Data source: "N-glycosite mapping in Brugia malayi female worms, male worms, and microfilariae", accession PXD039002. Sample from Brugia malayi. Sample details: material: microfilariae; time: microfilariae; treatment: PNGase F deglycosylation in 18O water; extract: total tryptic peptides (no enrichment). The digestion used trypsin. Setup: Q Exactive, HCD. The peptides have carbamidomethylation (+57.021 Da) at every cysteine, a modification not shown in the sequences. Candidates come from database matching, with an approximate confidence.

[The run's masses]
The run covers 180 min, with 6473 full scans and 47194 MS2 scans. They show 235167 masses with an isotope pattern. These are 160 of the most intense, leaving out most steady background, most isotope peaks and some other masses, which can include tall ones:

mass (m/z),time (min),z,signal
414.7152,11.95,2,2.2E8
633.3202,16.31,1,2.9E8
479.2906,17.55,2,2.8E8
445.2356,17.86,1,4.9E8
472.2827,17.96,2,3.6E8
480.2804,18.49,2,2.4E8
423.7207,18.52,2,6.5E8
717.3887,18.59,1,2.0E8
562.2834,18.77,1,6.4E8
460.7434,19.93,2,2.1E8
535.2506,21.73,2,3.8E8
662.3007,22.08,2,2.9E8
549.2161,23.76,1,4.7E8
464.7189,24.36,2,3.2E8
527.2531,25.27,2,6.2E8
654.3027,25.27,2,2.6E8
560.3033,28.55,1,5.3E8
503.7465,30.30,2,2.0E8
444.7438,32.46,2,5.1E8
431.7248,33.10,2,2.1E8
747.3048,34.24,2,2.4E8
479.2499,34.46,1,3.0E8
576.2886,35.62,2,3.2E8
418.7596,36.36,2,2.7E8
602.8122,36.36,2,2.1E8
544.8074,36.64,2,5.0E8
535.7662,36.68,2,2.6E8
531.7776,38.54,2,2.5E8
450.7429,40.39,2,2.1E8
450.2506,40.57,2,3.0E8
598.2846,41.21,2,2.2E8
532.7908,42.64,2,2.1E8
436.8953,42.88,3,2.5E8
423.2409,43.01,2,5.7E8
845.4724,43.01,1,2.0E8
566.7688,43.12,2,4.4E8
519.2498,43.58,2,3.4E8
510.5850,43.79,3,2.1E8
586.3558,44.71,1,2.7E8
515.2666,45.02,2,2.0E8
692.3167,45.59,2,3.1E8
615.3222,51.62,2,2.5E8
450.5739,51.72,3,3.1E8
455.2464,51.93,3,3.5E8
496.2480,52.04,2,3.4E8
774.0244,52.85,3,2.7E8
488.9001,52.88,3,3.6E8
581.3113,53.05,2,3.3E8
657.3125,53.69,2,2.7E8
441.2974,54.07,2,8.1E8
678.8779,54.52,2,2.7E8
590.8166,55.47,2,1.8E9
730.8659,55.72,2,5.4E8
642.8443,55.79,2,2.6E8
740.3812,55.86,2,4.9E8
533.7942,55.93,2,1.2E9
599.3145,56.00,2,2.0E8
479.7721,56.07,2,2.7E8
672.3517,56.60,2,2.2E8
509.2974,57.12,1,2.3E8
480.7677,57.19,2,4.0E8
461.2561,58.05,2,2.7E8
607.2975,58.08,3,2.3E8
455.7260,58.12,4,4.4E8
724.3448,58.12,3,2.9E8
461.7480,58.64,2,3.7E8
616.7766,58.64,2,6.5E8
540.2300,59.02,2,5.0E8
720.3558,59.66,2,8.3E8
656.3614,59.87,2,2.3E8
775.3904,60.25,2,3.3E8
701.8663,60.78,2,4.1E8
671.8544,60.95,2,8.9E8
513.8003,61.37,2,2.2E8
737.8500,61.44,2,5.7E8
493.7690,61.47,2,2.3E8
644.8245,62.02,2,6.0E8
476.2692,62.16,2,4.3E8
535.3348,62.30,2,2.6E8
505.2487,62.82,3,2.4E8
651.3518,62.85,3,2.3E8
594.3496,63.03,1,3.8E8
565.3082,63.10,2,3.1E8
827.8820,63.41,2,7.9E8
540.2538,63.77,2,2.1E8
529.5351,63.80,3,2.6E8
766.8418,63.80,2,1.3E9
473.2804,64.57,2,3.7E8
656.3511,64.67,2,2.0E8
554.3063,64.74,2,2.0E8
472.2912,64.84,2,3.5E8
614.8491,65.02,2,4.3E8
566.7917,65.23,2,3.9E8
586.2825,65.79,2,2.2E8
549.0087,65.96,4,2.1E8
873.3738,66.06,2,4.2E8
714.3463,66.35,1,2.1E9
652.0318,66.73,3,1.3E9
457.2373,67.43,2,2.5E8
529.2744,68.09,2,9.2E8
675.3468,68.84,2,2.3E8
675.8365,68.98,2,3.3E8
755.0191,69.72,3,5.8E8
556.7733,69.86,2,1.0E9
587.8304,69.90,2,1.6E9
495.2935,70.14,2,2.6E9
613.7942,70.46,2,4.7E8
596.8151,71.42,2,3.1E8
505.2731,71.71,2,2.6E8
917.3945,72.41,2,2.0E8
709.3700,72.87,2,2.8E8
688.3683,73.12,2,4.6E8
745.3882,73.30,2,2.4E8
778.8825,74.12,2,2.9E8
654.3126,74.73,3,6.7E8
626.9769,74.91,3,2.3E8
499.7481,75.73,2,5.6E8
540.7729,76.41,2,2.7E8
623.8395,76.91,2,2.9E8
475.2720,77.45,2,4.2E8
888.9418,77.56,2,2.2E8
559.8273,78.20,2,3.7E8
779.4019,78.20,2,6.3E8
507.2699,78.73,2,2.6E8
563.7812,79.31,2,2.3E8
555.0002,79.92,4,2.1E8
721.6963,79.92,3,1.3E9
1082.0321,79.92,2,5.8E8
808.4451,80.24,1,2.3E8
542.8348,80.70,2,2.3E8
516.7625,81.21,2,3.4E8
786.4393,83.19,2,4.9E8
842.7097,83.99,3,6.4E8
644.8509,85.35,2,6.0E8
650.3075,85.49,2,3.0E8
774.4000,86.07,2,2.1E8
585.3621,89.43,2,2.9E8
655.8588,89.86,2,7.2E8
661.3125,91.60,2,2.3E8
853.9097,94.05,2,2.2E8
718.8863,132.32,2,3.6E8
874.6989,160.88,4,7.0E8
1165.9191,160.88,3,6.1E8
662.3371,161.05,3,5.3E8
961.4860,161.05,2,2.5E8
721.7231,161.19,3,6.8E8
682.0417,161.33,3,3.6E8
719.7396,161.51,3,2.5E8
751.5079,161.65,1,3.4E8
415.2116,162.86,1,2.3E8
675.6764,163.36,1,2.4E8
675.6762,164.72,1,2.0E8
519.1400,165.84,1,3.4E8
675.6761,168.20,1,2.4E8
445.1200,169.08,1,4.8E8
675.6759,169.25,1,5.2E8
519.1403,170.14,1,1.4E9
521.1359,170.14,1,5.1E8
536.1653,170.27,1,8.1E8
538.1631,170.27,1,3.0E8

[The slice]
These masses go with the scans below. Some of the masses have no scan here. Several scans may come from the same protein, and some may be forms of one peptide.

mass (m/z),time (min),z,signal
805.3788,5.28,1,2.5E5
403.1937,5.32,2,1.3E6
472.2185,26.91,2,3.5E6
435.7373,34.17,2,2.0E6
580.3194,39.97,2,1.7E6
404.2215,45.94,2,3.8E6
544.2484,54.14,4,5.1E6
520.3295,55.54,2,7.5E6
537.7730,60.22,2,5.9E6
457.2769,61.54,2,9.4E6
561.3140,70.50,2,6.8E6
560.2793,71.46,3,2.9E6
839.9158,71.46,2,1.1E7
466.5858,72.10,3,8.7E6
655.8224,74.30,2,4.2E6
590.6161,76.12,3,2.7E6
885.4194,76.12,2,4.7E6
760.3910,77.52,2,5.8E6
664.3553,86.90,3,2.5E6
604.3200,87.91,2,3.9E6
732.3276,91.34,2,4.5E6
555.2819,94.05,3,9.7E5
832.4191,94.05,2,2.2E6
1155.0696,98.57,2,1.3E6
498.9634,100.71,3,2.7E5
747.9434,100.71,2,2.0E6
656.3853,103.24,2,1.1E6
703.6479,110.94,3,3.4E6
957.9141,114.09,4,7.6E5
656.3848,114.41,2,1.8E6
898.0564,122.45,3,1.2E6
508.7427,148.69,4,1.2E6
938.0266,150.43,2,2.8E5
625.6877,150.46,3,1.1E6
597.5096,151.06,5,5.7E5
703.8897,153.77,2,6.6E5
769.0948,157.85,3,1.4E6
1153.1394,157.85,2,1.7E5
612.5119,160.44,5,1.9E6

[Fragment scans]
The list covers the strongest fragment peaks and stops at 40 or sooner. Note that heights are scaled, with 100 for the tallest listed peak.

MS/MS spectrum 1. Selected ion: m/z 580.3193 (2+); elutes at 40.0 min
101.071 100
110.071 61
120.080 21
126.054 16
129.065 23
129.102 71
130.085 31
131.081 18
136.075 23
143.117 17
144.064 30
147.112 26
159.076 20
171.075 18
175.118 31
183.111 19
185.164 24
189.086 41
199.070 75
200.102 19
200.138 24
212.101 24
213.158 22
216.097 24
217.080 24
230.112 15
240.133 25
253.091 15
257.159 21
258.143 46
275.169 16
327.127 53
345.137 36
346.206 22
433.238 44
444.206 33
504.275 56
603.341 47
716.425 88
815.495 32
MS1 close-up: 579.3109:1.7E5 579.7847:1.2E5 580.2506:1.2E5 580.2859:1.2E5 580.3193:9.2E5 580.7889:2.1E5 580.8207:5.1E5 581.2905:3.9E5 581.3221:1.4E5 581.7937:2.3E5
Fragment ions: 147.112: y1 +K, 275.169: y2 +Q, 346.206: y3 +A, 433.238: y4 +S, 504.275: y5 +A, 603.341: y6 +V, 716.425: y7 +L, 815.495: y8 +V, 217.080: b2 +DT, 345.137: b3 +Q, 444.206: b4 +V, 129.102: y1-H2O, 130.085: y1-NH3, 257.159: y2-H2O, 258.143: y2-NH3, 199.070: b2-H2O, 327.127: b3-H2O, 189.086: a2, 131.081: internal AS-CO, 159.076: internal AS, 185.164: internal VL-CO, 200.102: internal AQ, 212.101: internal TQ-H2O, 213.158: internal VL, 230.112: internal TQ, 101.071: Imm-Q
Rank 1: DTQVLVASAQK, secure
From: histidine--tRNA ligase (Bma-hars-1, A0A0I9N5H6)

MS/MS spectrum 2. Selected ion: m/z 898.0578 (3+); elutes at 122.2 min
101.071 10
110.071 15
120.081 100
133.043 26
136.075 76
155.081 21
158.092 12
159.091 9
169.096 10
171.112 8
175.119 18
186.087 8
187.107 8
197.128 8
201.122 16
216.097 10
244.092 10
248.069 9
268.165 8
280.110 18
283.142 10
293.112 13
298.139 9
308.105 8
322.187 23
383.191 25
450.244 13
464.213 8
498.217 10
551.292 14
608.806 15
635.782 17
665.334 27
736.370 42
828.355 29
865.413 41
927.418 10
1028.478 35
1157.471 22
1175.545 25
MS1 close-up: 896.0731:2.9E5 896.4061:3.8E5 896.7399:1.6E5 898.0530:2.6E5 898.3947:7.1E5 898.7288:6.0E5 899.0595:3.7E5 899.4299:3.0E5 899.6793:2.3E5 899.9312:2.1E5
Fragment ions: 175.119: y1 +R, 322.187: y2 +F, 450.244: y3 +Q, 551.292: y4 +T, 665.334: y5 +N, 736.370: y6 +A, 865.413: y7 +E, 1028.478: y8 +Y, 1175.545: y9 +F, 197.128: b2 +VP, 828.355: b8, 927.418: b9 +V, 1157.471: b11 +DD, 158.092: y1-NH3, 155.081: internal PG, 171.112: internal GI, 186.087: internal AN, 201.122: internal LS, 216.097: internal NT, 248.069: internal SC, 268.165: internal PGI, 280.110: internal CF-CO, 293.112: internal YE, 308.105: internal CF, 383.191: internal PGID, 498.217: internal PGIDD, 101.071: Imm-Q, 120.081: Imm-F, 133.043: Imm-C(cam), 136.075: Imm-Y
Rank 1: VPGIDDCAVDDLSCFYEANTQFR, secure
From: NADH dehydrogenase [ubiquinone] 1 beta subcomplex subunit 10 (Bm4587, A0A0H5S1U2)

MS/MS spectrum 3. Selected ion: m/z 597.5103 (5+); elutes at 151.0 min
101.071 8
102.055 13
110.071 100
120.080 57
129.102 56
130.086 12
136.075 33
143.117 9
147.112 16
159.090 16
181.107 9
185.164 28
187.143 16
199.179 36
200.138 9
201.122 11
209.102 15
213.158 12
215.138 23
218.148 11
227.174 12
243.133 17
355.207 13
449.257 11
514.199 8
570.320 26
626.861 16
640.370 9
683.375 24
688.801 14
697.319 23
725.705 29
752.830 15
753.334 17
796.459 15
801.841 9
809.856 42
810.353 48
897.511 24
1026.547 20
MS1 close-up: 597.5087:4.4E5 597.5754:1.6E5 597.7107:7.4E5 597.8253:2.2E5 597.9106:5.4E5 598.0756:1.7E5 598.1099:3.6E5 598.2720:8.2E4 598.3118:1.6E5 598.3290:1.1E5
Fragment ions: 147.112: y1 +K, 218.148: y2 +A, 355.207: y3 +H, 683.375: y6 +TNL, 796.459: y7 +L, 897.511: y8 +T, 449.257: y8++, 1026.547: y9 +E, 570.320: y10++ +I, 626.861: y11++ +I, 688.801: b11++, 752.830: b12++ +Q, 809.856: b13++ +N, 129.102: y1-H2O, 130.086: y1-NH3, 200.138: y2-H2O, 201.122: y2-NH3, 181.107: internal HA-CO, 187.143: internal TL-CO, 199.179: internal II-CO, 209.102: internal HA, 215.138: internal TL, 227.174: internal II, 243.133: internal IE, 514.199: internal HFND, 101.071: Imm-Q, 102.055: Imm-E, 110.071: Imm-H, 120.080: Imm-F, 136.075: Imm-Y, 753.334: b12++ 13C, 810.353: b13++ 13C
Rank 1: KYEVDEVHFNDQNIIIETLTNLHAK, secure
From: Xaa-Pro dipeptidase (A0A8L7T9L7)

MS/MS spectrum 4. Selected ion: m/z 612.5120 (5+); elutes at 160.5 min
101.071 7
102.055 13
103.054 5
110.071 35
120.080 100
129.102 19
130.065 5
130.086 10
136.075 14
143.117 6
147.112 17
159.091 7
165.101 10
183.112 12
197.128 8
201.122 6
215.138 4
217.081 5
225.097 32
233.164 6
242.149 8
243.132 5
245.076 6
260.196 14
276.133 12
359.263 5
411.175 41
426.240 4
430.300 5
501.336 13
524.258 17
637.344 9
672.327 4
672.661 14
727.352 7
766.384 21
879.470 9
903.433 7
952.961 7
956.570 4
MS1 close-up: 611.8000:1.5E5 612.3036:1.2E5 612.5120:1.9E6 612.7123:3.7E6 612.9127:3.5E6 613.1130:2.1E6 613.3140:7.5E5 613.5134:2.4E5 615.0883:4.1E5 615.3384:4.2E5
Fragment ions: 147.112: y1 +K, 260.196: y2 +L, 359.263: y3 +V, 430.300: y4 +A, 501.336: y5 +A, 956.570: y10, 903.433: y17++, 952.961: y18++ +V, 727.352: y20+++ +FQ, 225.097: b2 +SH, 411.175: b3 +W, 524.258: b4 +I, 637.344: b5 +L, 766.384: b6 +E, 879.470: b7 +L, 129.102: y1-H2O, 130.086: y1-NH3, 215.138: internal LE-CO, 217.081: internal ES, 242.149: internal VAA, 243.132: internal LE, 245.076: internal DE, 276.133: internal FQ, 101.071: Imm-Q, 102.055: Imm-E, 110.071: Imm-H, 120.080: Imm-F, 159.091: Imm-W
Rank 1: SHWILELFQVDEESDHHGGELVAAVLK, secure
From: 2-hydroxyacyl-CoA lyase 2 (Bm1_25260, A8PH22)

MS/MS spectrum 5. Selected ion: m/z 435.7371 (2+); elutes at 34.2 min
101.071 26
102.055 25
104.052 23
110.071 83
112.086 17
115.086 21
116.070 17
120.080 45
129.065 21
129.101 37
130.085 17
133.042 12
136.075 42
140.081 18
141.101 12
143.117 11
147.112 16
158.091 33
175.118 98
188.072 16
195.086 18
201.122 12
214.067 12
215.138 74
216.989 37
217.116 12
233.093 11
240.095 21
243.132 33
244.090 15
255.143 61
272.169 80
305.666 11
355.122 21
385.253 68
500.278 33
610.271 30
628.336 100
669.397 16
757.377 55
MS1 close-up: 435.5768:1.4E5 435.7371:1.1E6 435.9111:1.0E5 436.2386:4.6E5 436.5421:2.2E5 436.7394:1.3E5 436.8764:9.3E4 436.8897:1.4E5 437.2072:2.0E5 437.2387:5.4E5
Fragment ions: 175.118: y1 +R, 272.169: y2 +P, 385.253: y3 +I, 500.278: y4 +D, 628.336: y5 +Q, 757.377: y6 +E, 243.132: b2 +IE, 158.091: y1-NH3, 255.143: y2-NH3, 305.666: y5-H2O++, 215.138: a2, 244.090: internal QD, 101.071: Imm-Q, 102.055: Imm-E, 112.086: Imm-R-NH3
Rank 1: IEQDIPR, secure
From: histidine--tRNA ligase (Bma-hars-1, A0A0I9N5H6)

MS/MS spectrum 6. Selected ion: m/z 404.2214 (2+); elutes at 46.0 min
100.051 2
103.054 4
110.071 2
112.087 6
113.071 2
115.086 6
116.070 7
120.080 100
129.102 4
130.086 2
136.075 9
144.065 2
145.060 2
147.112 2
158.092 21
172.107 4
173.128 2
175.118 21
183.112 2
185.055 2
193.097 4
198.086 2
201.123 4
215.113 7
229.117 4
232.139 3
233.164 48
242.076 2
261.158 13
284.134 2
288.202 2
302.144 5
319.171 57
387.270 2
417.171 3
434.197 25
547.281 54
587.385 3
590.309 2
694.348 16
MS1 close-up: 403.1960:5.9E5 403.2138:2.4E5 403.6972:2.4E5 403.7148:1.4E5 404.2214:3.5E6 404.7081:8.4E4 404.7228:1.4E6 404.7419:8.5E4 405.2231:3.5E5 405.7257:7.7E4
Fragment ions: 175.118: y1 +R, 232.139: y2 +G, 319.171: y3 +S, 434.197: y4 +D, 547.281: y5 +I, 694.348: y6 +F, 261.158: b2 +LF, 158.092: y1-NH3, 215.113: y2-NH3, 302.144: y3-NH3, 417.171: y4-NH3, 233.164: a2, 145.060: internal SG, 201.123: internal ID-CO, 229.117: internal ID, 112.087: Imm-R-NH3, 120.080: Imm-F
Rank 1: LFIDSGR, secure
From: H/ACA ribonucleoprotein complex subunit (Bm6988, A0A0H5SCX0)

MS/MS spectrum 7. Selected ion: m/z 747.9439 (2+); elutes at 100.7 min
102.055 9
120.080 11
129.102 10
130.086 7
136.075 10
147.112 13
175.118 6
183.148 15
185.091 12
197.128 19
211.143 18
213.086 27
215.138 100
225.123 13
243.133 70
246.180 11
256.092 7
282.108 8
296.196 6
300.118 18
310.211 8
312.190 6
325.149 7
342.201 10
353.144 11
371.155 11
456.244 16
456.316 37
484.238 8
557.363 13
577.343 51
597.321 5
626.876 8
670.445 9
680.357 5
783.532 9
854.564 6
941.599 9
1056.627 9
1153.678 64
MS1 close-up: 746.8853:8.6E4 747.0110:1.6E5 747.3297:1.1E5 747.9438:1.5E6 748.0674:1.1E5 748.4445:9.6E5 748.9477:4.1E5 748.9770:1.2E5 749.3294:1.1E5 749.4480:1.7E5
Fragment ions: 147.112: y1 +K, 246.180: y2 +V, 456.316: y4 +PL, 557.363: y5 +T, 670.445: y6 +L, 783.532: y7 +L, 854.564: y8 +A, 941.599: y9 +S, 1056.627: y10 +D, 1153.678: y11 +P, 577.343: y11++, 626.876: y12++ +V, 243.133: b2 +EL, 342.201: b3 +V, 129.102: y1-H2O, 130.086: y1-NH3, 225.123: b2-H2O, 102.055: a1, 215.138: a2, 183.148: internal PL-CO, 185.091: internal PD-CO, 197.128: internal VP, 211.143: internal PL, 213.086: internal PD, 282.108: internal PDS-H2O, 300.118: internal PDS, 310.211: internal LVP, 312.190: internal LTP, 371.155: internal PDSA, 484.238: internal PDSAL, 597.321: internal PDSALL
Rank 1: ELVPDSALLTPLVK, secure
From: Bm7395 (Bm7395, A0A0H5S5E7)

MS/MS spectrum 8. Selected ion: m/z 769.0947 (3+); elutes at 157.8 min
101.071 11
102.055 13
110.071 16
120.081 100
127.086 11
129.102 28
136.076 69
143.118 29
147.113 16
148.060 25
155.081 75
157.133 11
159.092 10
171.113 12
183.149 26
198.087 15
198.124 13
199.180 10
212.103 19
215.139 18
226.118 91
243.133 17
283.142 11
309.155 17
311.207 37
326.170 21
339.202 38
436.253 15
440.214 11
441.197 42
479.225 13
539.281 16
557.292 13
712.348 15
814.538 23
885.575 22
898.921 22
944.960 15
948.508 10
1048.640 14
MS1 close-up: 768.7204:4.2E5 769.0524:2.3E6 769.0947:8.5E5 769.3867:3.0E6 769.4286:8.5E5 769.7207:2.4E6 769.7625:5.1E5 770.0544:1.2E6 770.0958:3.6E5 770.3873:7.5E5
Fragment ions: 147.113: y1 +K, 814.538: y8, 885.575: y9 +A, 1048.640: y10 +Y, 243.133: b2 +IE, 557.292: b5 +QSV, 129.102: y1-H2O, 440.214: b4-H2O, 441.197: b4-NH3, 539.281: b5-H2O, 215.139: a2, 326.170: internal PID, 101.071: Imm-Q, 102.055: Imm-E, 120.081: Imm-F, 136.076: Imm-Y
Rank 1: IEQSVPIDDIFYAGTGLLLLK, probable
From: Coatomer subunit alpha (bma-copa-1, A0A0H5S3R0)

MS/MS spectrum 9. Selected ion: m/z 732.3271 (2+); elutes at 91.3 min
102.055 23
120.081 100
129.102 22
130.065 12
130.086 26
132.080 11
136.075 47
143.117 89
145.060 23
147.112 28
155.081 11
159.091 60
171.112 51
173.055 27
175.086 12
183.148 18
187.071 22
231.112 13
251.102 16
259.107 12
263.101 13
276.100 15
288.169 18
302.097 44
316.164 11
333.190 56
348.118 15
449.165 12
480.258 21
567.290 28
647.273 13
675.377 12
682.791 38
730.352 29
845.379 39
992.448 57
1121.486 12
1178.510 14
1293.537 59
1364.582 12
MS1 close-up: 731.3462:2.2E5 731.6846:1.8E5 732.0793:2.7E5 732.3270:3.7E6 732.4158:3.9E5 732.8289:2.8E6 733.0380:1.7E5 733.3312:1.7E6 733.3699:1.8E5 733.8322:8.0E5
Fragment ions: 147.112: y1 +K, 333.190: y2 +W, 480.258: y3 +F, 567.290: y4 +S, 730.352: y5 +Y, 845.379: y6 +D, 992.448: y7 +F, 1121.486: y8 +E, 1178.510: y9 +G, 1293.537: y10 +N(deam), 647.273: y10++, 1364.582: y11 +A, 682.791: y11++, 171.112: b2 +VA, 129.102: y1-H2O, 130.086: y1-NH3, 316.164: y2-NH3, 143.117: a2, 145.060: internal N(deam)G-CO, 173.055: internal N(deam)G, 187.071: internal AN(deam), 251.102: internal YS, 263.101: internal FD, 302.097: internal N(deam)GE, 449.165: internal N(deam)GEF, 102.055: Imm-E, 120.081: Imm-F, 136.075: Imm-Y, 159.091: Imm-W
Rank 1: VAN(deam)GEFDYSFWK, secure
From: NADH dehydrogenase [ubiquinone] 1 beta subcomplex subunit 10 (Bm4587, A0A0H5S1U2)

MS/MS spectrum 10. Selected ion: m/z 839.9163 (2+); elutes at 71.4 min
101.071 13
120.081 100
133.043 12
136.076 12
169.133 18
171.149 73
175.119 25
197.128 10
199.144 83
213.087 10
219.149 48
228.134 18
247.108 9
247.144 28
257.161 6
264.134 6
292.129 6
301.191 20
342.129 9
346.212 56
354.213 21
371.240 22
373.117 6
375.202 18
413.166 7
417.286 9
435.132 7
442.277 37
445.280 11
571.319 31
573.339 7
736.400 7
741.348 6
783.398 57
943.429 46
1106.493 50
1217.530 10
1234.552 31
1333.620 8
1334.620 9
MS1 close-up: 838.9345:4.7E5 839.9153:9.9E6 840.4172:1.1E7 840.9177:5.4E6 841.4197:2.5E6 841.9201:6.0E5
Fragment ions: 175.119: y1 +R, 371.240: y3 +PV, 442.277: y4 +A, 571.319: y5 +E, 783.398: y7 +PD, 943.429: y8 +C, 1106.493: y9 +Y, 1234.552: y10 +Q, 1333.620: y11 +V, 199.144: b2 +VV, 346.212: b3 +F, 445.280: b4 +V, 573.339: b5 +Q, 736.400: b6 +Y, 257.161: y2-NH3, 354.213: y3-NH3, 1217.530: y10-NH3, 171.149: a2, 417.286: a4, 169.133: internal PV-CO, 197.128: internal PV, 213.087: internal PD, 219.149: internal VF-CO, 228.134: internal VQ, 247.144: internal VF, 264.134: internal QY-CO, 292.129: internal QY, 342.129: internal PDE, 373.117: internal CPD, 375.202: internal FVQ, 413.166: internal PDEA, 101.071: Imm-Q, 120.081: Imm-F, 133.043: Imm-C(cam), 136.076: Imm-Y, 1334.620: y11 13C
Rank 1: VVFVQYCPDEAPVR, secure
From: Bm14711 (bma-unc-60, A0A0J9XNC8)

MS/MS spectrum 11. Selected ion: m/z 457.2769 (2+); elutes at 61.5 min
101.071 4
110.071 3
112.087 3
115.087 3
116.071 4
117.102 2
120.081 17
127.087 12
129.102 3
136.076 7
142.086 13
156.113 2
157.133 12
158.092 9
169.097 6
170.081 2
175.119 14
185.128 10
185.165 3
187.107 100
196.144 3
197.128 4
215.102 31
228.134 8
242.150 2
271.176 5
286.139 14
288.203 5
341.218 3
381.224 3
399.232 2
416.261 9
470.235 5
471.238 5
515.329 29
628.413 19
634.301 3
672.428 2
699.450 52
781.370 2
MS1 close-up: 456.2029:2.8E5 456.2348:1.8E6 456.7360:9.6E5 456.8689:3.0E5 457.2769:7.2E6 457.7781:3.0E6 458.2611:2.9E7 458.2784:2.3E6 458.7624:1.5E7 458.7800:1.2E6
Fragment ions: 175.119: y1 +R, 288.203: y2 +L, 416.261: y3 +Q, 515.329: y4 +V, 628.413: y5 +L, 699.450: y6 +A, 215.102: b2 +DV, 286.139: b3 +A, 158.092: y1-NH3, 271.176: y2-NH3, 399.232: y3-NH3, 187.107: a2, 157.133: internal AL-CO, 185.128: internal AL, 228.134: internal VQ, 242.150: internal QL, 341.218: internal LVQ, 101.071: Imm-Q, 112.087: Imm-R-NH3
Rank 1: DVALVQLR, secure
From: Coatomer subunit alpha (bma-copa-1, A0A0H5S3R0)

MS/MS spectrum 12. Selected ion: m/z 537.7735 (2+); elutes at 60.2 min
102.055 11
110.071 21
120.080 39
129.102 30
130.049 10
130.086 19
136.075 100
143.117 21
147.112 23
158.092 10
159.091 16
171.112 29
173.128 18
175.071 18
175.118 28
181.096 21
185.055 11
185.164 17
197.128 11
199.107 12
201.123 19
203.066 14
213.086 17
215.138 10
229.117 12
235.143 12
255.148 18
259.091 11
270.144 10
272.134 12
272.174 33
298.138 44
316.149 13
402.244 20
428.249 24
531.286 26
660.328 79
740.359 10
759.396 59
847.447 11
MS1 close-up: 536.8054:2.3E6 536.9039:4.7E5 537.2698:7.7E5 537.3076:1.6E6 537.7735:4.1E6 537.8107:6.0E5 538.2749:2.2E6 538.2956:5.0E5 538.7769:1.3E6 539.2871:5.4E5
Fragment ions: 175.118: y1 +R, 402.244: y3 +LN, 531.286: y4 +E, 660.328: y5 +E, 759.396: y6 +V, 203.066: b2 +DS, 316.149: b3 +L, 158.092: y1-NH3, 272.134: y2-NH3, 185.055: b2-H2O, 298.138: b3-H2O, 175.071: a2, 102.055: Imm-E
Rank 1: DSLVEELNR, secure
From: histidine--tRNA ligase (Bma-hars-1, A0A0I9N5H6)

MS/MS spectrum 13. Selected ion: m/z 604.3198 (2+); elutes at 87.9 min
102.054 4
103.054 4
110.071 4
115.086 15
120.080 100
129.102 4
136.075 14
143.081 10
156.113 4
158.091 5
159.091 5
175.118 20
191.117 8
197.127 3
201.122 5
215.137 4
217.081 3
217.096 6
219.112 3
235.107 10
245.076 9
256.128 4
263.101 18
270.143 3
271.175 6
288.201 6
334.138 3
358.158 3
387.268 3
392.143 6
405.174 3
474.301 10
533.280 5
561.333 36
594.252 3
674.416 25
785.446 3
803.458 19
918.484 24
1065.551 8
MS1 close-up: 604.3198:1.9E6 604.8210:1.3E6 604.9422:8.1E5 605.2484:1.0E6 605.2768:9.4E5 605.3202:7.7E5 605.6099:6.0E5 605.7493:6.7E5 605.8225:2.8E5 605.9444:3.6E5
Fragment ions: 175.118: y1 +R, 288.201: y2 +L, 387.268: y3 +V, 474.301: y4 +S, 561.333: y5 +S, 674.416: y6 +L, 803.458: y7 +E, 918.484: y8 +D, 1065.551: y9 +F, 533.280: y9++, 143.081: b2 +AA, 405.174: b4 +FD, 158.091: y1-NH3, 271.175: y2-NH3, 785.446: y7-H2O, 115.086: a2, 191.117: internal AF-CO, 201.122: internal LS, 217.081: internal DE-CO, 219.112: internal AF, 235.107: internal FD-CO, 245.076: internal DE, 263.101: internal FD, 334.138: internal AFD, 358.158: internal DEL, 392.143: internal FDE, 102.054: Imm-E, 120.080: Imm-F
Rank 1: AAFDELSSVLR, secure
From: Bm7395 (Bm7395, A0A0H5S5E7)

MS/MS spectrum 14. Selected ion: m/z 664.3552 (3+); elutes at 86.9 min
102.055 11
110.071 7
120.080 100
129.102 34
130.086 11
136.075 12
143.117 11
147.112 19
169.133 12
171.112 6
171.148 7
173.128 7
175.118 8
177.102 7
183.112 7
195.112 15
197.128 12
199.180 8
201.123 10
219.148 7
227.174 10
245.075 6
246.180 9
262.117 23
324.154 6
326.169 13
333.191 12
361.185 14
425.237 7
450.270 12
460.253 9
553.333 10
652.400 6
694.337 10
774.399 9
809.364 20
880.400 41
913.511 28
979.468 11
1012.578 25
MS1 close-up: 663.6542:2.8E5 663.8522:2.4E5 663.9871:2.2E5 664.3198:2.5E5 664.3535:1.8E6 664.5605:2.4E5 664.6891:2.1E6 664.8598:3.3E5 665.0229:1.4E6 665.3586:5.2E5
Fragment ions: 147.112: y1 +K, 246.180: y2 +V, 197.128: y3++ +F, 450.270: y4 +G, 694.337: y6 +ED, 809.364: y7 +D, 880.400: y8 +A, 979.468: y9 +V, 262.117: b3 +GGF, 361.185: b4 +V, 460.253: b5 +V, 913.511: b9, 1012.578: b10 +V, 129.102: y1-H2O, 130.086: y1-NH3, 333.191: a4, 143.117: internal VA-CO, 171.112: internal VA, 245.075: internal DE, 326.169: internal PVE, 425.237: internal PVEV, 102.055: Imm-E, 120.080: Imm-F
Rank 1: GGFVVKPVEVVADEDGFVK, secure
From: 4-hydroxyphenylpyruvate dioxygenase (Bm2502, A0A1I9GEI8)

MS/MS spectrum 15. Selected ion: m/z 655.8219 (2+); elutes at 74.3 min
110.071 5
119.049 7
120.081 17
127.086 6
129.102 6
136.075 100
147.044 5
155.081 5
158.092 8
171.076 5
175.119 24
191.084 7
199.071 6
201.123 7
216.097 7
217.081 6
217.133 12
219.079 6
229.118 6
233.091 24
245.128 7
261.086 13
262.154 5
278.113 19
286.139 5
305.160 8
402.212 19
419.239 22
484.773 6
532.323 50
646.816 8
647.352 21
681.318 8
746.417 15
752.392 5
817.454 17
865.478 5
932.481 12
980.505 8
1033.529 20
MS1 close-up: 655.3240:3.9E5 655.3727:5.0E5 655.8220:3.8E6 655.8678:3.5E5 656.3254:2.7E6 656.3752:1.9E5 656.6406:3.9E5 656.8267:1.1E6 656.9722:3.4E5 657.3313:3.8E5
Fragment ions: 175.119: y1 +R, 419.239: y3 +PF, 532.323: y4 +L, 647.352: y5 +D, 746.417: y6 +V, 817.454: y7 +A, 932.481: y8 +D, 1033.529: y9 +T, 278.113: b2 +YN, 158.092: y1-NH3, 305.160: y2-NH3, 402.212: y3-NH3, 261.086: b2-NH3, 646.816: precursor-H2O++, 199.071: internal TD-H2O, 201.123: internal DL-CO, 216.097: internal NT, 217.081: internal TD, 217.133: internal PF-CO, 229.118: internal DL, 245.128: internal PF, 286.139: internal DAV, 120.081: Imm-F, 136.075: Imm-Y
Rank 1: YNTDAVDLPFR, secure
From: Xaa-Pro dipeptidase (A0A8L7T9L7)

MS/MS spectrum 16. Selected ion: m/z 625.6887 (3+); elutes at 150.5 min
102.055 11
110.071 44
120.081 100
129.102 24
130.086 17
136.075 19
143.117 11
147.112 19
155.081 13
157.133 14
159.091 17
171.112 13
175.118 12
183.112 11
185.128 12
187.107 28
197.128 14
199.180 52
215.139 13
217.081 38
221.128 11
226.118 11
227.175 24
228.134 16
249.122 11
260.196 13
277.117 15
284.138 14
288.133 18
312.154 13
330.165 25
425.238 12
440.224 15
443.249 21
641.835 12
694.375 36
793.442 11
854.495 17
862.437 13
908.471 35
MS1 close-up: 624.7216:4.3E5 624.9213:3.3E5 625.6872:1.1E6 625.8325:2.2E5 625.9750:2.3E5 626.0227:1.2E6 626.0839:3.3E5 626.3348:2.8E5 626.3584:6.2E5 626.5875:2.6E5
Fragment ions: 147.112: y1 +K, 260.196: y2 +I, 694.375: y6, 793.442: y7 +V, 908.471: y8 +D, 227.175: b2 +II, 443.249: b4 +SE, 854.495: b8, 129.102: y1-H2O, 130.086: y1-NH3, 425.238: b4-H2O, 199.180: a2, 157.133: internal AL-CO, 185.128: internal AL, 217.081: internal SE, 221.128: internal TF-CO, 228.134: internal LN, 249.122: internal TF, 277.117: internal FE, 312.154: internal ISE-H2O, 330.165: internal ISE, 102.055: Imm-E, 120.081: Imm-F
Rank 1: IISEILNALDVGTFEIK, secure
From: histidine--tRNA ligase (Bma-hars-1, A0A0I9N5H6)

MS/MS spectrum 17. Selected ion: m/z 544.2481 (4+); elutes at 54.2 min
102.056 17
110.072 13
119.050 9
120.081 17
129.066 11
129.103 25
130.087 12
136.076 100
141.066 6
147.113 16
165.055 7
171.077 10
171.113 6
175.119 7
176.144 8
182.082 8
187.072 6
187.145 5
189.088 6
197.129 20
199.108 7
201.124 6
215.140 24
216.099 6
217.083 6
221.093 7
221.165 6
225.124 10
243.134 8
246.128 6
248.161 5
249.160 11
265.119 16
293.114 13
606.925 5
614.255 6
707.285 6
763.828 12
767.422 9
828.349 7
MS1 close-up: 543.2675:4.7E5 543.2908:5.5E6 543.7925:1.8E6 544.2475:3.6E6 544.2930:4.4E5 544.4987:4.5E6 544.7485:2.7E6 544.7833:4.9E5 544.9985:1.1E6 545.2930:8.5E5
Fragment ions: none
Rank 1: no confident match

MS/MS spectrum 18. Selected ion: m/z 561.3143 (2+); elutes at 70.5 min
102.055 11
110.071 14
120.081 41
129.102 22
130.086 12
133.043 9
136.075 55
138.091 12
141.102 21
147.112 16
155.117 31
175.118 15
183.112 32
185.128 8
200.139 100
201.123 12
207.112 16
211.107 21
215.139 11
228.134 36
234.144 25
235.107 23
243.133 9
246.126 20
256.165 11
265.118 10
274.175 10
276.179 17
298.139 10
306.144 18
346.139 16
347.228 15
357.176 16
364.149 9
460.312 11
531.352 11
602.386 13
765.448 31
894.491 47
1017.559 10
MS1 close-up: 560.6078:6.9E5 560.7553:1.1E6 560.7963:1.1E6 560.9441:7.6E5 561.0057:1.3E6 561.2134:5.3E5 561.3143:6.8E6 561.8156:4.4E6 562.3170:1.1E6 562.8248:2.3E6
Fragment ions: 147.112: y1 +K, 234.144: y2 +S, 347.228: y3 +L, 460.312: y4 +L, 531.352: y5 +A, 602.386: y6 +A, 765.448: y7 +Y, 894.491: y8 +E, 228.134: b2 +NL, 357.176: b3 +E, 129.102: y1-H2O, 130.086: y1-NH3, 211.107: b2-NH3, 200.139: a2, 183.112: internal LS-H2O, 185.128: internal AL, 201.123: internal LS, 207.112: internal YA-CO, 215.139: internal LE-CO, 235.107: internal YA, 243.133: internal LE, 256.165: internal AAL, 306.144: internal YAA, 346.139: internal EYA-H2O, 364.149: internal EYA, 102.055: Imm-E, 136.075: Imm-Y
Rank 1: NLEYAALLSK, secure
From: Coatomer subunit alpha (bma-copa-1, A0A0H5S3R0)

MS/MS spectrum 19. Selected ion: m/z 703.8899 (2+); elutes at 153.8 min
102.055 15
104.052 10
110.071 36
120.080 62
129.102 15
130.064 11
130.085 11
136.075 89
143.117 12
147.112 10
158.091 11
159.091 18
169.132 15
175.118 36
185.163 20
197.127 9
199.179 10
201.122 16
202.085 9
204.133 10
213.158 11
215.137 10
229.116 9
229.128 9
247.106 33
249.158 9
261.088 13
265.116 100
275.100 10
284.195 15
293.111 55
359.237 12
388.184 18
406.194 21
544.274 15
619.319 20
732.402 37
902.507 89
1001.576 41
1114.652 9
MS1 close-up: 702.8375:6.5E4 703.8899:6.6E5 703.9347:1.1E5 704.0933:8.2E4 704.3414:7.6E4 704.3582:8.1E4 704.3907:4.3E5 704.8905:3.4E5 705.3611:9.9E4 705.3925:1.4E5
Fragment ions: 175.118: y1 +R, 359.237: y3 +IA, 619.319: y5 +ME, 732.402: y6 +L, 902.507: y8 +GL, 1001.576: y9 +V, 1114.652: y10 +L, 293.111: b2 +EY, 406.194: b3 +L, 158.091: y1-NH3, 229.128: y2-NH3, 275.100: b2-H2O, 388.184: b3-H2O, 544.274: b5-H2O, 102.055: a1, 265.116: a2, 185.163: internal LV-CO, 213.158: internal LV, 261.088: internal ME, 284.195: internal GLL, 104.052: Imm-M, 136.075: Imm-Y
Rank 1: EYLVGLLMEIAR, secure
From: Coatomer subunit alpha (bma-copa-1, A0A0H5S3R0)

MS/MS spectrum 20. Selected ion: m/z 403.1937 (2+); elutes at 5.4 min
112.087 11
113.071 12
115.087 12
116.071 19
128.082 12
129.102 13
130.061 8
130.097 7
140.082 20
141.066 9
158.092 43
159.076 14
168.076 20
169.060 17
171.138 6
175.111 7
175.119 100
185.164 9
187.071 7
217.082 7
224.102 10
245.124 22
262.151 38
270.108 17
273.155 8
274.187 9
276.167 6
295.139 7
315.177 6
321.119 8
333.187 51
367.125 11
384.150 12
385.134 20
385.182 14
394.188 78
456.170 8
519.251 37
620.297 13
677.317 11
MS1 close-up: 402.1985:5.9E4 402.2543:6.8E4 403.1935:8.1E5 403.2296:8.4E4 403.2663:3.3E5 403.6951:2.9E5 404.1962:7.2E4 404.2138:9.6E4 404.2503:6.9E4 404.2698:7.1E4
Fragment ions: 175.119: y1 +R, 262.151: y2 +S, 333.187: y3 +A, 519.251: y5 +DA, 620.297: y6 +T, 677.317: y7 +G, 245.124: y2-NH3, 315.177: y3-H2O, 168.076: b2-H2O, 169.060: b2-NH3, 270.108: b3-NH3, 384.150: b4-H2O, 385.134: b4-NH3, 456.170: b5-NH3, 158.092: a2, 394.188: precursor-H2O++, 141.066: internal GT-H2O, 159.076: internal GT, 187.071: internal DA, 217.082: internal TD, 112.087: Imm-R-NH3
Rank 1: QGTDAASR, secure
From: Bm14711 (bma-unc-60, A0A0J9XNC8)

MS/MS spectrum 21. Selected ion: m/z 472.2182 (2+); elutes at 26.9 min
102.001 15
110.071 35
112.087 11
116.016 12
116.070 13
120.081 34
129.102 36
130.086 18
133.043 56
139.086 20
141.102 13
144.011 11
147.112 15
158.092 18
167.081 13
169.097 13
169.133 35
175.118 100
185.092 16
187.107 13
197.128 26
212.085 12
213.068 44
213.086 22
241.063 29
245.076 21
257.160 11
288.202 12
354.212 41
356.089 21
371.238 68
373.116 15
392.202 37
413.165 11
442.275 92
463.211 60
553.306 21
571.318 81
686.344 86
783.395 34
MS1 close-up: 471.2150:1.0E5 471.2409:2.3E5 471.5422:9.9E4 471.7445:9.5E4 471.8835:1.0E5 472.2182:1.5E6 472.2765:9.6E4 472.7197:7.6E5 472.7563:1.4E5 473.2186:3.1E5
Against scan 10, the neutral mass is about 735.40 Da lighter. Shared peaks include scan 10's y1, y3, y4, y5 and y7.
Fragment ions: 175.118: y1 +R, 371.238: y3 +PV, 442.275: y4 +A, 571.318: y5 +E, 686.344: y6 +D, 783.395: y7 +P, 392.202: y7++, 373.116: b3 +CPD, 158.092: y1-NH3, 257.160: y2-NH3, 354.212: y3-NH3, 553.306: y5-H2O, 133.043: a1, 463.211: precursor-H2O++, 141.102: internal AP-CO, 169.097: internal AP, 169.133: internal PV-CO, 185.092: internal PD-CO, 197.128: internal PV, 213.086: internal PD, 245.076: internal DE, 413.165: internal PDEA, 112.087: Imm-R-NH3
Rank 1: CPDEAPVR, secure
From: Bm14711 (bma-unc-60, A0A0J9XNC8)

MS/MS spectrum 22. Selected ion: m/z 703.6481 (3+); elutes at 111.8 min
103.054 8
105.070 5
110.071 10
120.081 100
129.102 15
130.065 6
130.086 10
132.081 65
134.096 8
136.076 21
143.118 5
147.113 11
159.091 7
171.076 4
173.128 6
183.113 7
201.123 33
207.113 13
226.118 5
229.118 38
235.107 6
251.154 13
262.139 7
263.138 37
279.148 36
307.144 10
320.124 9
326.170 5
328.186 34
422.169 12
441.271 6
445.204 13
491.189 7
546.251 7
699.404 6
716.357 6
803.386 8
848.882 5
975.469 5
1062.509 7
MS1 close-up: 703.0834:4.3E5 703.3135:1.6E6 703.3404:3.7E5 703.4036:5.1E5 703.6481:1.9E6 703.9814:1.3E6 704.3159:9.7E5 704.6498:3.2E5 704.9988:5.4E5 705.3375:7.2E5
Fragment ions: none
Rank 1: unassigned

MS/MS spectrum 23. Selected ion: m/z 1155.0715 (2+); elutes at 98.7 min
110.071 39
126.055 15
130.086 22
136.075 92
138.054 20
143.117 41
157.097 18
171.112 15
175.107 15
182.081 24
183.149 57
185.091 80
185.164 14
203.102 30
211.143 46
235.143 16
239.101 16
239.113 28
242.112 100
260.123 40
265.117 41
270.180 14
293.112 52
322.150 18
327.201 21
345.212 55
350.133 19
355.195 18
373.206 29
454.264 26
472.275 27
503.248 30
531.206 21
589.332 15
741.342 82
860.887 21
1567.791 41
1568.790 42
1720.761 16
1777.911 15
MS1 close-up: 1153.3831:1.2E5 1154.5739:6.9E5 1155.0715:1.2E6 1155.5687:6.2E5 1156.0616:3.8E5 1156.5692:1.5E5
Fragment ions: none
Rank 1: unidentified

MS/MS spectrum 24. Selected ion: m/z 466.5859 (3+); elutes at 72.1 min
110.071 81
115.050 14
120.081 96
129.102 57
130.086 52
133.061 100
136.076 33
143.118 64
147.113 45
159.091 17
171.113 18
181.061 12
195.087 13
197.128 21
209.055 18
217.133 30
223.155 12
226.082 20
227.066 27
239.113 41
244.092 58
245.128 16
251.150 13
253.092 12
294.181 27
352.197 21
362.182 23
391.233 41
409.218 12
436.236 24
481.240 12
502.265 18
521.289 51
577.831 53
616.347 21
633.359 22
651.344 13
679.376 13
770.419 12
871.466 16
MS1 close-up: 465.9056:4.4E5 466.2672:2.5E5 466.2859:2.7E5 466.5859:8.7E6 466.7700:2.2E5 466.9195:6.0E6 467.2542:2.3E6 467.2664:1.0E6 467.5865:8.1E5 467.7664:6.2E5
Fragment ions: 147.113: y1 +K, 294.181: y2 +F, 391.233: y3 +P, 633.359: y5 +IE, 770.419: y6 +H, 871.466: y7 +T, 436.236: y7++, 521.289: y9++ +GI, 577.831: y10++ +L, 244.092: b2 +DQ, 129.102: y1-H2O, 130.086: y1-NH3, 502.265: y4-H2O, 226.082: b2-H2O, 227.066: b2-NH3, 143.118: internal LG-CO, 171.113: internal LG, 217.133: internal PF-CO, 223.155: internal HI-CO, 239.113: internal TH, 245.128: internal PF, 251.150: internal HI, 352.197: internal ITH, 409.218: internal GITH, 481.240: internal THIE, 110.071: Imm-H, 120.081: Imm-F
Rank 1: DQLGITHIEPFK, secure
From: Coatomer subunit alpha (bma-copa-1, A0A0H5S3R0)

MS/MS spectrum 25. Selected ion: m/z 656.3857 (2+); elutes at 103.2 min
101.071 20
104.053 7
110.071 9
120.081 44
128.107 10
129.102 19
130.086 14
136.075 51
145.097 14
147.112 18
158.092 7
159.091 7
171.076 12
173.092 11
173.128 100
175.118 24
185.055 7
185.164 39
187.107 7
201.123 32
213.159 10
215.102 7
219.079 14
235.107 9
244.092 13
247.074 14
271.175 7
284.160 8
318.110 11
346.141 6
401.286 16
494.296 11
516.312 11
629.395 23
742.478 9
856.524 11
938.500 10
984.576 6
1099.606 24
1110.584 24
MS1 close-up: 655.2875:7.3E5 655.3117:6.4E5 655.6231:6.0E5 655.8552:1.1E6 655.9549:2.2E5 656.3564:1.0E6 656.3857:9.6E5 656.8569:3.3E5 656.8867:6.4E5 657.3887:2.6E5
Fragment ions: 175.118: y1 +R, 401.286: y3 +IL, 516.312: y4 +D, 629.395: y5 +L, 742.478: y6 +I, 856.524: y7 +N, 984.576: y8 +Q, 1099.606: y9 +D, 213.159: b2 +LV, 158.092: y1-NH3, 271.175: y2-NH3, 185.164: a2, 101.071: Imm-Q
Rank 1: LVDQNILDILR, secure
From: NADH dehydrogenase [ubiquinone] 1 beta subcomplex subunit 10 (Bm4587, A0A0H5S1U2)

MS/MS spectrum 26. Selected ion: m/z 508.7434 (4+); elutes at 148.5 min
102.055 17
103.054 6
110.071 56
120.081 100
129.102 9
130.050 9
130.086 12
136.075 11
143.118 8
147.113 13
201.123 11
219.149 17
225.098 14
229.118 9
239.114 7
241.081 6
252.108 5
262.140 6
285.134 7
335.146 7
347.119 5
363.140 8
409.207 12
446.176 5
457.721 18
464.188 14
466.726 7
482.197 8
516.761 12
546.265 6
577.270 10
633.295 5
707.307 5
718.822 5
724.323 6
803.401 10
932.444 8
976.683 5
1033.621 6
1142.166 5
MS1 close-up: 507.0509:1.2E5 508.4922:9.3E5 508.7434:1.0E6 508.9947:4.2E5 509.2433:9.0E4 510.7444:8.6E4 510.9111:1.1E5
Fragment ions: none
Rank 1: no peptide assigned

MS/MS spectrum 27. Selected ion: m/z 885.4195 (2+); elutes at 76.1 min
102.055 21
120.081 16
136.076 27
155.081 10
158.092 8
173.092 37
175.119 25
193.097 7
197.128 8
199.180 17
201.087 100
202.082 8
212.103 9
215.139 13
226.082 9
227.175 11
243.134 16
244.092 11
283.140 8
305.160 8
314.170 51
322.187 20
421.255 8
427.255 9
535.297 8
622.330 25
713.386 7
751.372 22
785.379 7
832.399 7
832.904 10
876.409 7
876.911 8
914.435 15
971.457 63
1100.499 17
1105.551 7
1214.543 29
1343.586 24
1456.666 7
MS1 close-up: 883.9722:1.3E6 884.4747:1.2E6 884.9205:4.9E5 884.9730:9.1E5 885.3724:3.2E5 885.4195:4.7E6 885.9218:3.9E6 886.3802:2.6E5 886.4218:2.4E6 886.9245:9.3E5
Fragment ions: 175.119: y1 +R, 322.187: y2 +F, 421.255: y3 +V, 535.297: y4 +N, 622.330: y5 +S, 751.372: y6 +E, 914.435: y7 +Y, 971.457: y8 +G, 1100.499: y9 +E, 1214.543: y10 +N, 1343.586: y11 +E, 1456.666: y12 +L, 785.379: y13++ +L, 201.087: b2 +AE, 314.170: b3 +L, 427.255: b4 +L, 158.092: y1-NH3, 305.160: y2-NH3, 173.092: a2, 876.409: precursor-H2O++, 876.911: precursor-NH3++, 199.180: internal LL-CO, 202.082: internal SN, 215.139: internal EL-CO, 226.082: internal EN-H2O, 227.175: internal LL, 243.134: internal EL, 244.092: internal EN, 102.055: Imm-E, 120.081: Imm-F, 136.076: Imm-Y
Rank 1: AELLENEGYESNVFR, secure
From: Histidine acid phosphatase family protein (Bm8502, A0A4E9FXX7)

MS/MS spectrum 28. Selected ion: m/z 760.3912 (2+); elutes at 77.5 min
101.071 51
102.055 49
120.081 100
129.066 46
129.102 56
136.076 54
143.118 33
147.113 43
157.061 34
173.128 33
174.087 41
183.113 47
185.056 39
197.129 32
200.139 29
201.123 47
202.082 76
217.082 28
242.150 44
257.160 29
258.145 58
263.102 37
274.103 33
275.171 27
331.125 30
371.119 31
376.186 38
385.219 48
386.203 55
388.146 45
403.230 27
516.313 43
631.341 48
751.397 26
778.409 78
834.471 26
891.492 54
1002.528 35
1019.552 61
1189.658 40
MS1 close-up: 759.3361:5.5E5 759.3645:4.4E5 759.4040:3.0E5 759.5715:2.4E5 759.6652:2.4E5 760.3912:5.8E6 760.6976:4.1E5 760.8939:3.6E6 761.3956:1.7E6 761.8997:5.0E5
Fragment ions: 147.113: y1 +K, 275.171: y2 +Q, 403.230: y3 +Q, 516.313: y4 +I, 631.341: y5 +D, 778.409: y6 +F, 891.492: y7 +L, 1019.552: y8 +Q, 1189.658: y10 +GI, 202.082: b2 +NS, 331.125: b3 +E, 388.146: b4 +G, 129.102: y1-H2O, 257.160: y2-H2O, 258.145: y2-NH3, 385.219: y3-H2O, 386.203: y3-NH3, 1002.528: y8-NH3, 185.056: b2-NH3, 371.119: b4-NH3, 174.087: a2, 217.082: internal SE, 242.150: internal IQ, 263.102: internal FD, 274.103: internal SEG, 376.186: internal LFD, 101.071: Imm-Q, 102.055: Imm-E, 120.081: Imm-F
Rank 1: NSEGIQLFDIQQK, secure
From: Coatomer subunit alpha (bma-copa-1, A0A0H5S3R0)

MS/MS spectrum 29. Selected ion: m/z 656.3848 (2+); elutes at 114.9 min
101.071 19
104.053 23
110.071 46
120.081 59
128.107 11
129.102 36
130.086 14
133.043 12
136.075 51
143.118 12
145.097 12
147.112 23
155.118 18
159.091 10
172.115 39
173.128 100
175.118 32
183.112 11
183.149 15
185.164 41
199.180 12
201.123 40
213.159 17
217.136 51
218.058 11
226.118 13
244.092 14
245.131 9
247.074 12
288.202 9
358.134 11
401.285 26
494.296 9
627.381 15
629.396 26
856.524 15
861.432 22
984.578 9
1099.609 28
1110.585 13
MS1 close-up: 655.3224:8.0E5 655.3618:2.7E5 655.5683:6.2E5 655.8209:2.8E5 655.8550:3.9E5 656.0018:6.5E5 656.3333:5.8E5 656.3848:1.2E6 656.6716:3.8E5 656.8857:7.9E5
Same precursor as scan 25, but 12 min later. The peaks in common include scan 25's b2, y1, y3, y5, y7, y8 and y9.
Fragment ions: 175.118: y1 +R, 288.202: y2 +L, 401.285: y3 +I, 629.396: y5 +LD, 856.524: y7 +NI, 984.578: y8 +Q, 1099.609: y9 +D, 213.159: b2 +LV, 185.164: a2, 358.134: internal DQN, 101.071: Imm-Q
Rank 1: LVDQNILDILR, secure
From: NADH dehydrogenase [ubiquinone] 1 beta subcomplex subunit 10 (Bm4587, A0A0H5S1U2)

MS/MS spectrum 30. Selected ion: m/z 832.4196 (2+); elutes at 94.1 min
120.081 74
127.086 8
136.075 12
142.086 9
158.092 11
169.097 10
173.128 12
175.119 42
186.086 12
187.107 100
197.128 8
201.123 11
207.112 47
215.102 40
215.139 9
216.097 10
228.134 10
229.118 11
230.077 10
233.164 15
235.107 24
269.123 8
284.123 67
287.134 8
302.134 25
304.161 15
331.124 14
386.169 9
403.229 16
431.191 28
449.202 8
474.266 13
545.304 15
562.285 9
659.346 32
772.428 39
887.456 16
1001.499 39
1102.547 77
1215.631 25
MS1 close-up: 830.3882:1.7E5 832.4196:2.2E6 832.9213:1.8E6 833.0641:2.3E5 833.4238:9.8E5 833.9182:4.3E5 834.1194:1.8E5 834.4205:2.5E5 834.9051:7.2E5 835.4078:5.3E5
Fragment ions: 175.119: y1 +R, 304.161: y2 +E, 403.229: y3 +V, 474.266: y4 +A, 545.304: y5 +A, 659.346: y6 +N, 772.428: y7 +I, 887.456: y8 +D, 1001.499: y9 +N, 1102.547: y10 +T, 1215.631: y11 +L, 215.102: b2 +DV, 302.134: b3 +S, 449.202: b4 +F, 562.285: b5 +L, 158.092: y1-NH3, 287.134: y2-NH3, 284.123: b3-H2O, 431.191: b4-H2O, 187.107: a2, 186.086: internal NA, 197.128: internal LT-H2O, 201.123: internal DI-CO, 207.112: internal SF-CO, 215.139: internal LT, 216.097: internal TN, 228.134: internal IN, 229.118: internal DI, 230.077: internal ND, 235.107: internal SF, 331.124: internal TND, 120.081: Imm-F
Rank 1: DVSFLTNDINAAVER, secure
From: 4-hydroxyphenylpyruvate dioxygenase (Bm2502, A0A1I9GEI8)

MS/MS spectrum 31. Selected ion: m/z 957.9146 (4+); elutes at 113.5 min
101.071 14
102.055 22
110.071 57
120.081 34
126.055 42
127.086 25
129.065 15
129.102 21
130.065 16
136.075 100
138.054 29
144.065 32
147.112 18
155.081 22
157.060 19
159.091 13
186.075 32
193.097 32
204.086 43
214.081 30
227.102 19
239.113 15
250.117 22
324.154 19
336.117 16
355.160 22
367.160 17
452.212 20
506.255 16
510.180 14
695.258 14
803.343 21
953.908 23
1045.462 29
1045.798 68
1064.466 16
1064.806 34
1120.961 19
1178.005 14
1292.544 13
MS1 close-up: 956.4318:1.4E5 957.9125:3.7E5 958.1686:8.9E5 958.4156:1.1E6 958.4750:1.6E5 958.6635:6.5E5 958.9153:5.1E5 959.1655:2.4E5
Fragment ions: 147.112: y1 +K, 506.255: y5, 803.343: y7 +CH, 1120.961: y19++, 1045.462: y27+++, 1064.466: y28+++ +G, 510.180: b5, 695.258: b7 +QG, 1292.544: b23++, 129.102: y1-H2O, 157.060: b2-H2O, 214.081: b3-H2O, 324.154: internal PPE, 336.117: internal GYD, 355.160: internal PEQ, 452.212: internal PPEQ, 101.071: Imm-Q, 102.055: Imm-E, 110.071: Imm-H, 120.081: Imm-F, 136.075: Imm-Y, 1045.798: y27+++ 13C, 1064.806: y28+++ 13C
Rank 1: SSGYDQGPPEQVTEIGYFTHTCEDDIVCHNTSGK, uncertain
From: H/ACA ribonucleoprotein complex subunit (Bm6988, A0A0H5SCX0), if the peptide is right

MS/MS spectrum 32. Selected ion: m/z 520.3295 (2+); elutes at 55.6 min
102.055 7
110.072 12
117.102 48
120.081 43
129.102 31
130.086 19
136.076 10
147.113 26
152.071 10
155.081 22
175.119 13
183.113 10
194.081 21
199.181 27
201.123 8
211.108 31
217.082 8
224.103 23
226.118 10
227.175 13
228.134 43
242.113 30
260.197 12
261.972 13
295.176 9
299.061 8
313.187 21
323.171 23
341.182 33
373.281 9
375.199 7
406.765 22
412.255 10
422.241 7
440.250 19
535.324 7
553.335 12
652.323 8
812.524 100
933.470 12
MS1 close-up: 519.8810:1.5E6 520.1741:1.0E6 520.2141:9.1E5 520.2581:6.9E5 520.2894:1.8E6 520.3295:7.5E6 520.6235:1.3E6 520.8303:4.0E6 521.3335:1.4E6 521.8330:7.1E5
Fragment ions: 147.113: y1 +K, 260.197: y2 +L, 373.281: y3 +L, 812.524: y8, 406.765: y8++, 228.134: b2 +VQ, 129.102: y1-H2O, 130.086: y1-NH3, 211.108: b2-NH3, 224.103: internal PGS-H2O, 242.113: internal PGS, 341.182: internal PGSV, 440.250: internal PGSVV, 553.335: internal PGSVVL
Rank 1: VQPGSVVLLK, probable
From: Xaa-Pro dipeptidase (A0A8L7T9L7)

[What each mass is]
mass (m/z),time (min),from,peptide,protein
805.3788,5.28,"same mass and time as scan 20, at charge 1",QGTDAASR,bma-unc-60
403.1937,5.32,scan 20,QGTDAASR,bma-unc-60
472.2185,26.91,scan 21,CPDEAPVR,bma-unc-60
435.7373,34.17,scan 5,IEQDIPR,Bma-hars-1
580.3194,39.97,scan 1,DTQVLVASAQK,Bma-hars-1
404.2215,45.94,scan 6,LFIDSGR,H/ACA ribonucleoprotein complex subunit (A0A0H5SCX0)
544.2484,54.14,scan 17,unlabelled,-
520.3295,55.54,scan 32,VQPGSVVLLK,Xaa-Pro dipeptidase (A0A8L7T9L7)
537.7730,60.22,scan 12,DSLVEELNR,Bma-hars-1
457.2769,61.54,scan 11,DVALVQLR,bma-copa-1
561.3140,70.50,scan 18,NLEYAALLSK,bma-copa-1
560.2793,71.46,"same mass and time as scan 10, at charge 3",VVFVQYCPDEAPVR,bma-unc-60
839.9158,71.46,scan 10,VVFVQYCPDEAPVR,bma-unc-60
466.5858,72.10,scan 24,DQLGITHIEPFK,bma-copa-1
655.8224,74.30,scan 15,YNTDAVDLPFR,Xaa-Pro dipeptidase (A0A8L7T9L7)
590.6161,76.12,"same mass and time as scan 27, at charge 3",AELLENEGYESNVFR,Histidine acid phosphatase family protein (A0A4E9FXX7)
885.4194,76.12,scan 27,AELLENEGYESNVFR,Histidine acid phosphatase family protein (A0A4E9FXX7)
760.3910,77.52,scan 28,NSEGIQLFDIQQK,bma-copa-1
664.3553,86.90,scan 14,GGFVVKPVEVVADEDGFVK,4-hydroxyphenylpyruvate dioxygenase (A0A1I9GEI8)
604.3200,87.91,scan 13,AAFDELSSVLR,Bm7395 (A0A0H5S5E7)
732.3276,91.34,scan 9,VAN(deam)GEFDYSFWK,NADH dehydrogenase [ubiquinone] 1 beta subcomplex subunit 10 (A0A0H5S1U2)
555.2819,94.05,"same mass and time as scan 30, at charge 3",DVSFLTNDINAAVER,4-hydroxyphenylpyruvate dioxygenase (A0A1I9GEI8)
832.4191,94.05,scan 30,DVSFLTNDINAAVER,4-hydroxyphenylpyruvate dioxygenase (A0A1I9GEI8)
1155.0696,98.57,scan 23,unlabelled,-
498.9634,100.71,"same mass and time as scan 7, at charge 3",ELVPDSALLTPLVK,Bm7395 (A0A0H5S5E7)
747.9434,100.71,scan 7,ELVPDSALLTPLVK,Bm7395 (A0A0H5S5E7)
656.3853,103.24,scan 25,LVDQNILDILR,NADH dehydrogenase [ubiquinone] 1 beta subcomplex subunit 10 (A0A0H5S1U2)
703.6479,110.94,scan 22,unlabelled,-
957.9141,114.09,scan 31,SSGYDQGPPEQVTEIGYFTHTCEDDIVCHNTSGK (uncertain),"H/ACA ribonucleoprotein complex subunit (A0A0H5SCX0), if the peptide is right"
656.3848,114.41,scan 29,LVDQNILDILR,NADH dehydrogenase [ubiquinone] 1 beta subcomplex subunit 10 (A0A0H5S1U2)
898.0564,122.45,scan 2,VPGIDDCAVDDLSCFYEANTQFR,NADH dehydrogenase [ubiquinone] 1 beta subcomplex subunit 10 (A0A0H5S1U2)
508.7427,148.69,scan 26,unlabelled,-
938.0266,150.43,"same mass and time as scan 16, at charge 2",IISEILNALDVGTFEIK,Bma-hars-1
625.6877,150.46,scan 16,IISEILNALDVGTFEIK,Bma-hars-1
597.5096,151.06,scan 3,KYEVDEVHFNDQNIIIETLTNLHAK,Xaa-Pro dipeptidase (A0A8L7T9L7)
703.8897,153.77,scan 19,EYLVGLLMEIAR,bma-copa-1
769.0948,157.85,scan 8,IEQSVPIDDIFYAGTGLLLLK,bma-copa-1
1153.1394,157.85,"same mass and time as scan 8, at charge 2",IEQSVPIDDIFYAGTGLLLLK,bma-copa-1
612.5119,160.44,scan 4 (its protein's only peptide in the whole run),SHWILELFQVDEESDHHGGELVAAVLK,2-hydroxyacyl-CoA lyase 2 (A8PH22) (rests on one peptide)

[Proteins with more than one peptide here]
- Scans 1, 5, 12 and 16: 4 peptides of histidine--tRNA ligase (Bma-hars-1, A0A0I9N5H6). These scans cover residues 198-214, 424-434 and 501-516 of its 522 residues.
- Scans 2, 9, 25 and 29: 3 peptides of NADH dehydrogenase [ubiquinone] 1 beta subcomplex subunit 10 (Bm4587, A0A0H5S1U2). These scans cover residues 80-102, 106-116 and 194-205 of its 268 residues.
- Scans 3, 15 and 32: 3 peptides of Xaa-Pro dipeptidase (A0A8L7T9L7). These scans cover residues 32-41, 49-59 and 113-137 of its 482 residues.
- Scans 7 and 13: 2 peptides of Bm7395 (Bm7395, A0A0H5S5E7). These scans cover residues 132-142 and 187-200 of its 336 residues.
- Scans 8, 11, 18, 19, 24 and 28: 6 peptides of Coatomer subunit alpha (bma-copa-1, A0A0H5S3R0). These scans cover residues 358-365, 456-489, 508-517, 960-971 and 1074-1085 of its 1239 residues.
- Scans 10, 20 and 21: 3 peptides of Bm14711 (bma-unc-60, A0A0J9XNC8). These scans cover residues 92-99 and 103-116 of its 163 residues.
- Scans 14 and 30: 2 peptides of 4-hydroxyphenylpyruvate dioxygenase (Bm2502, A0A1I9GEI8). These scans cover residues 110-124 and 129-147 of its 403 residues.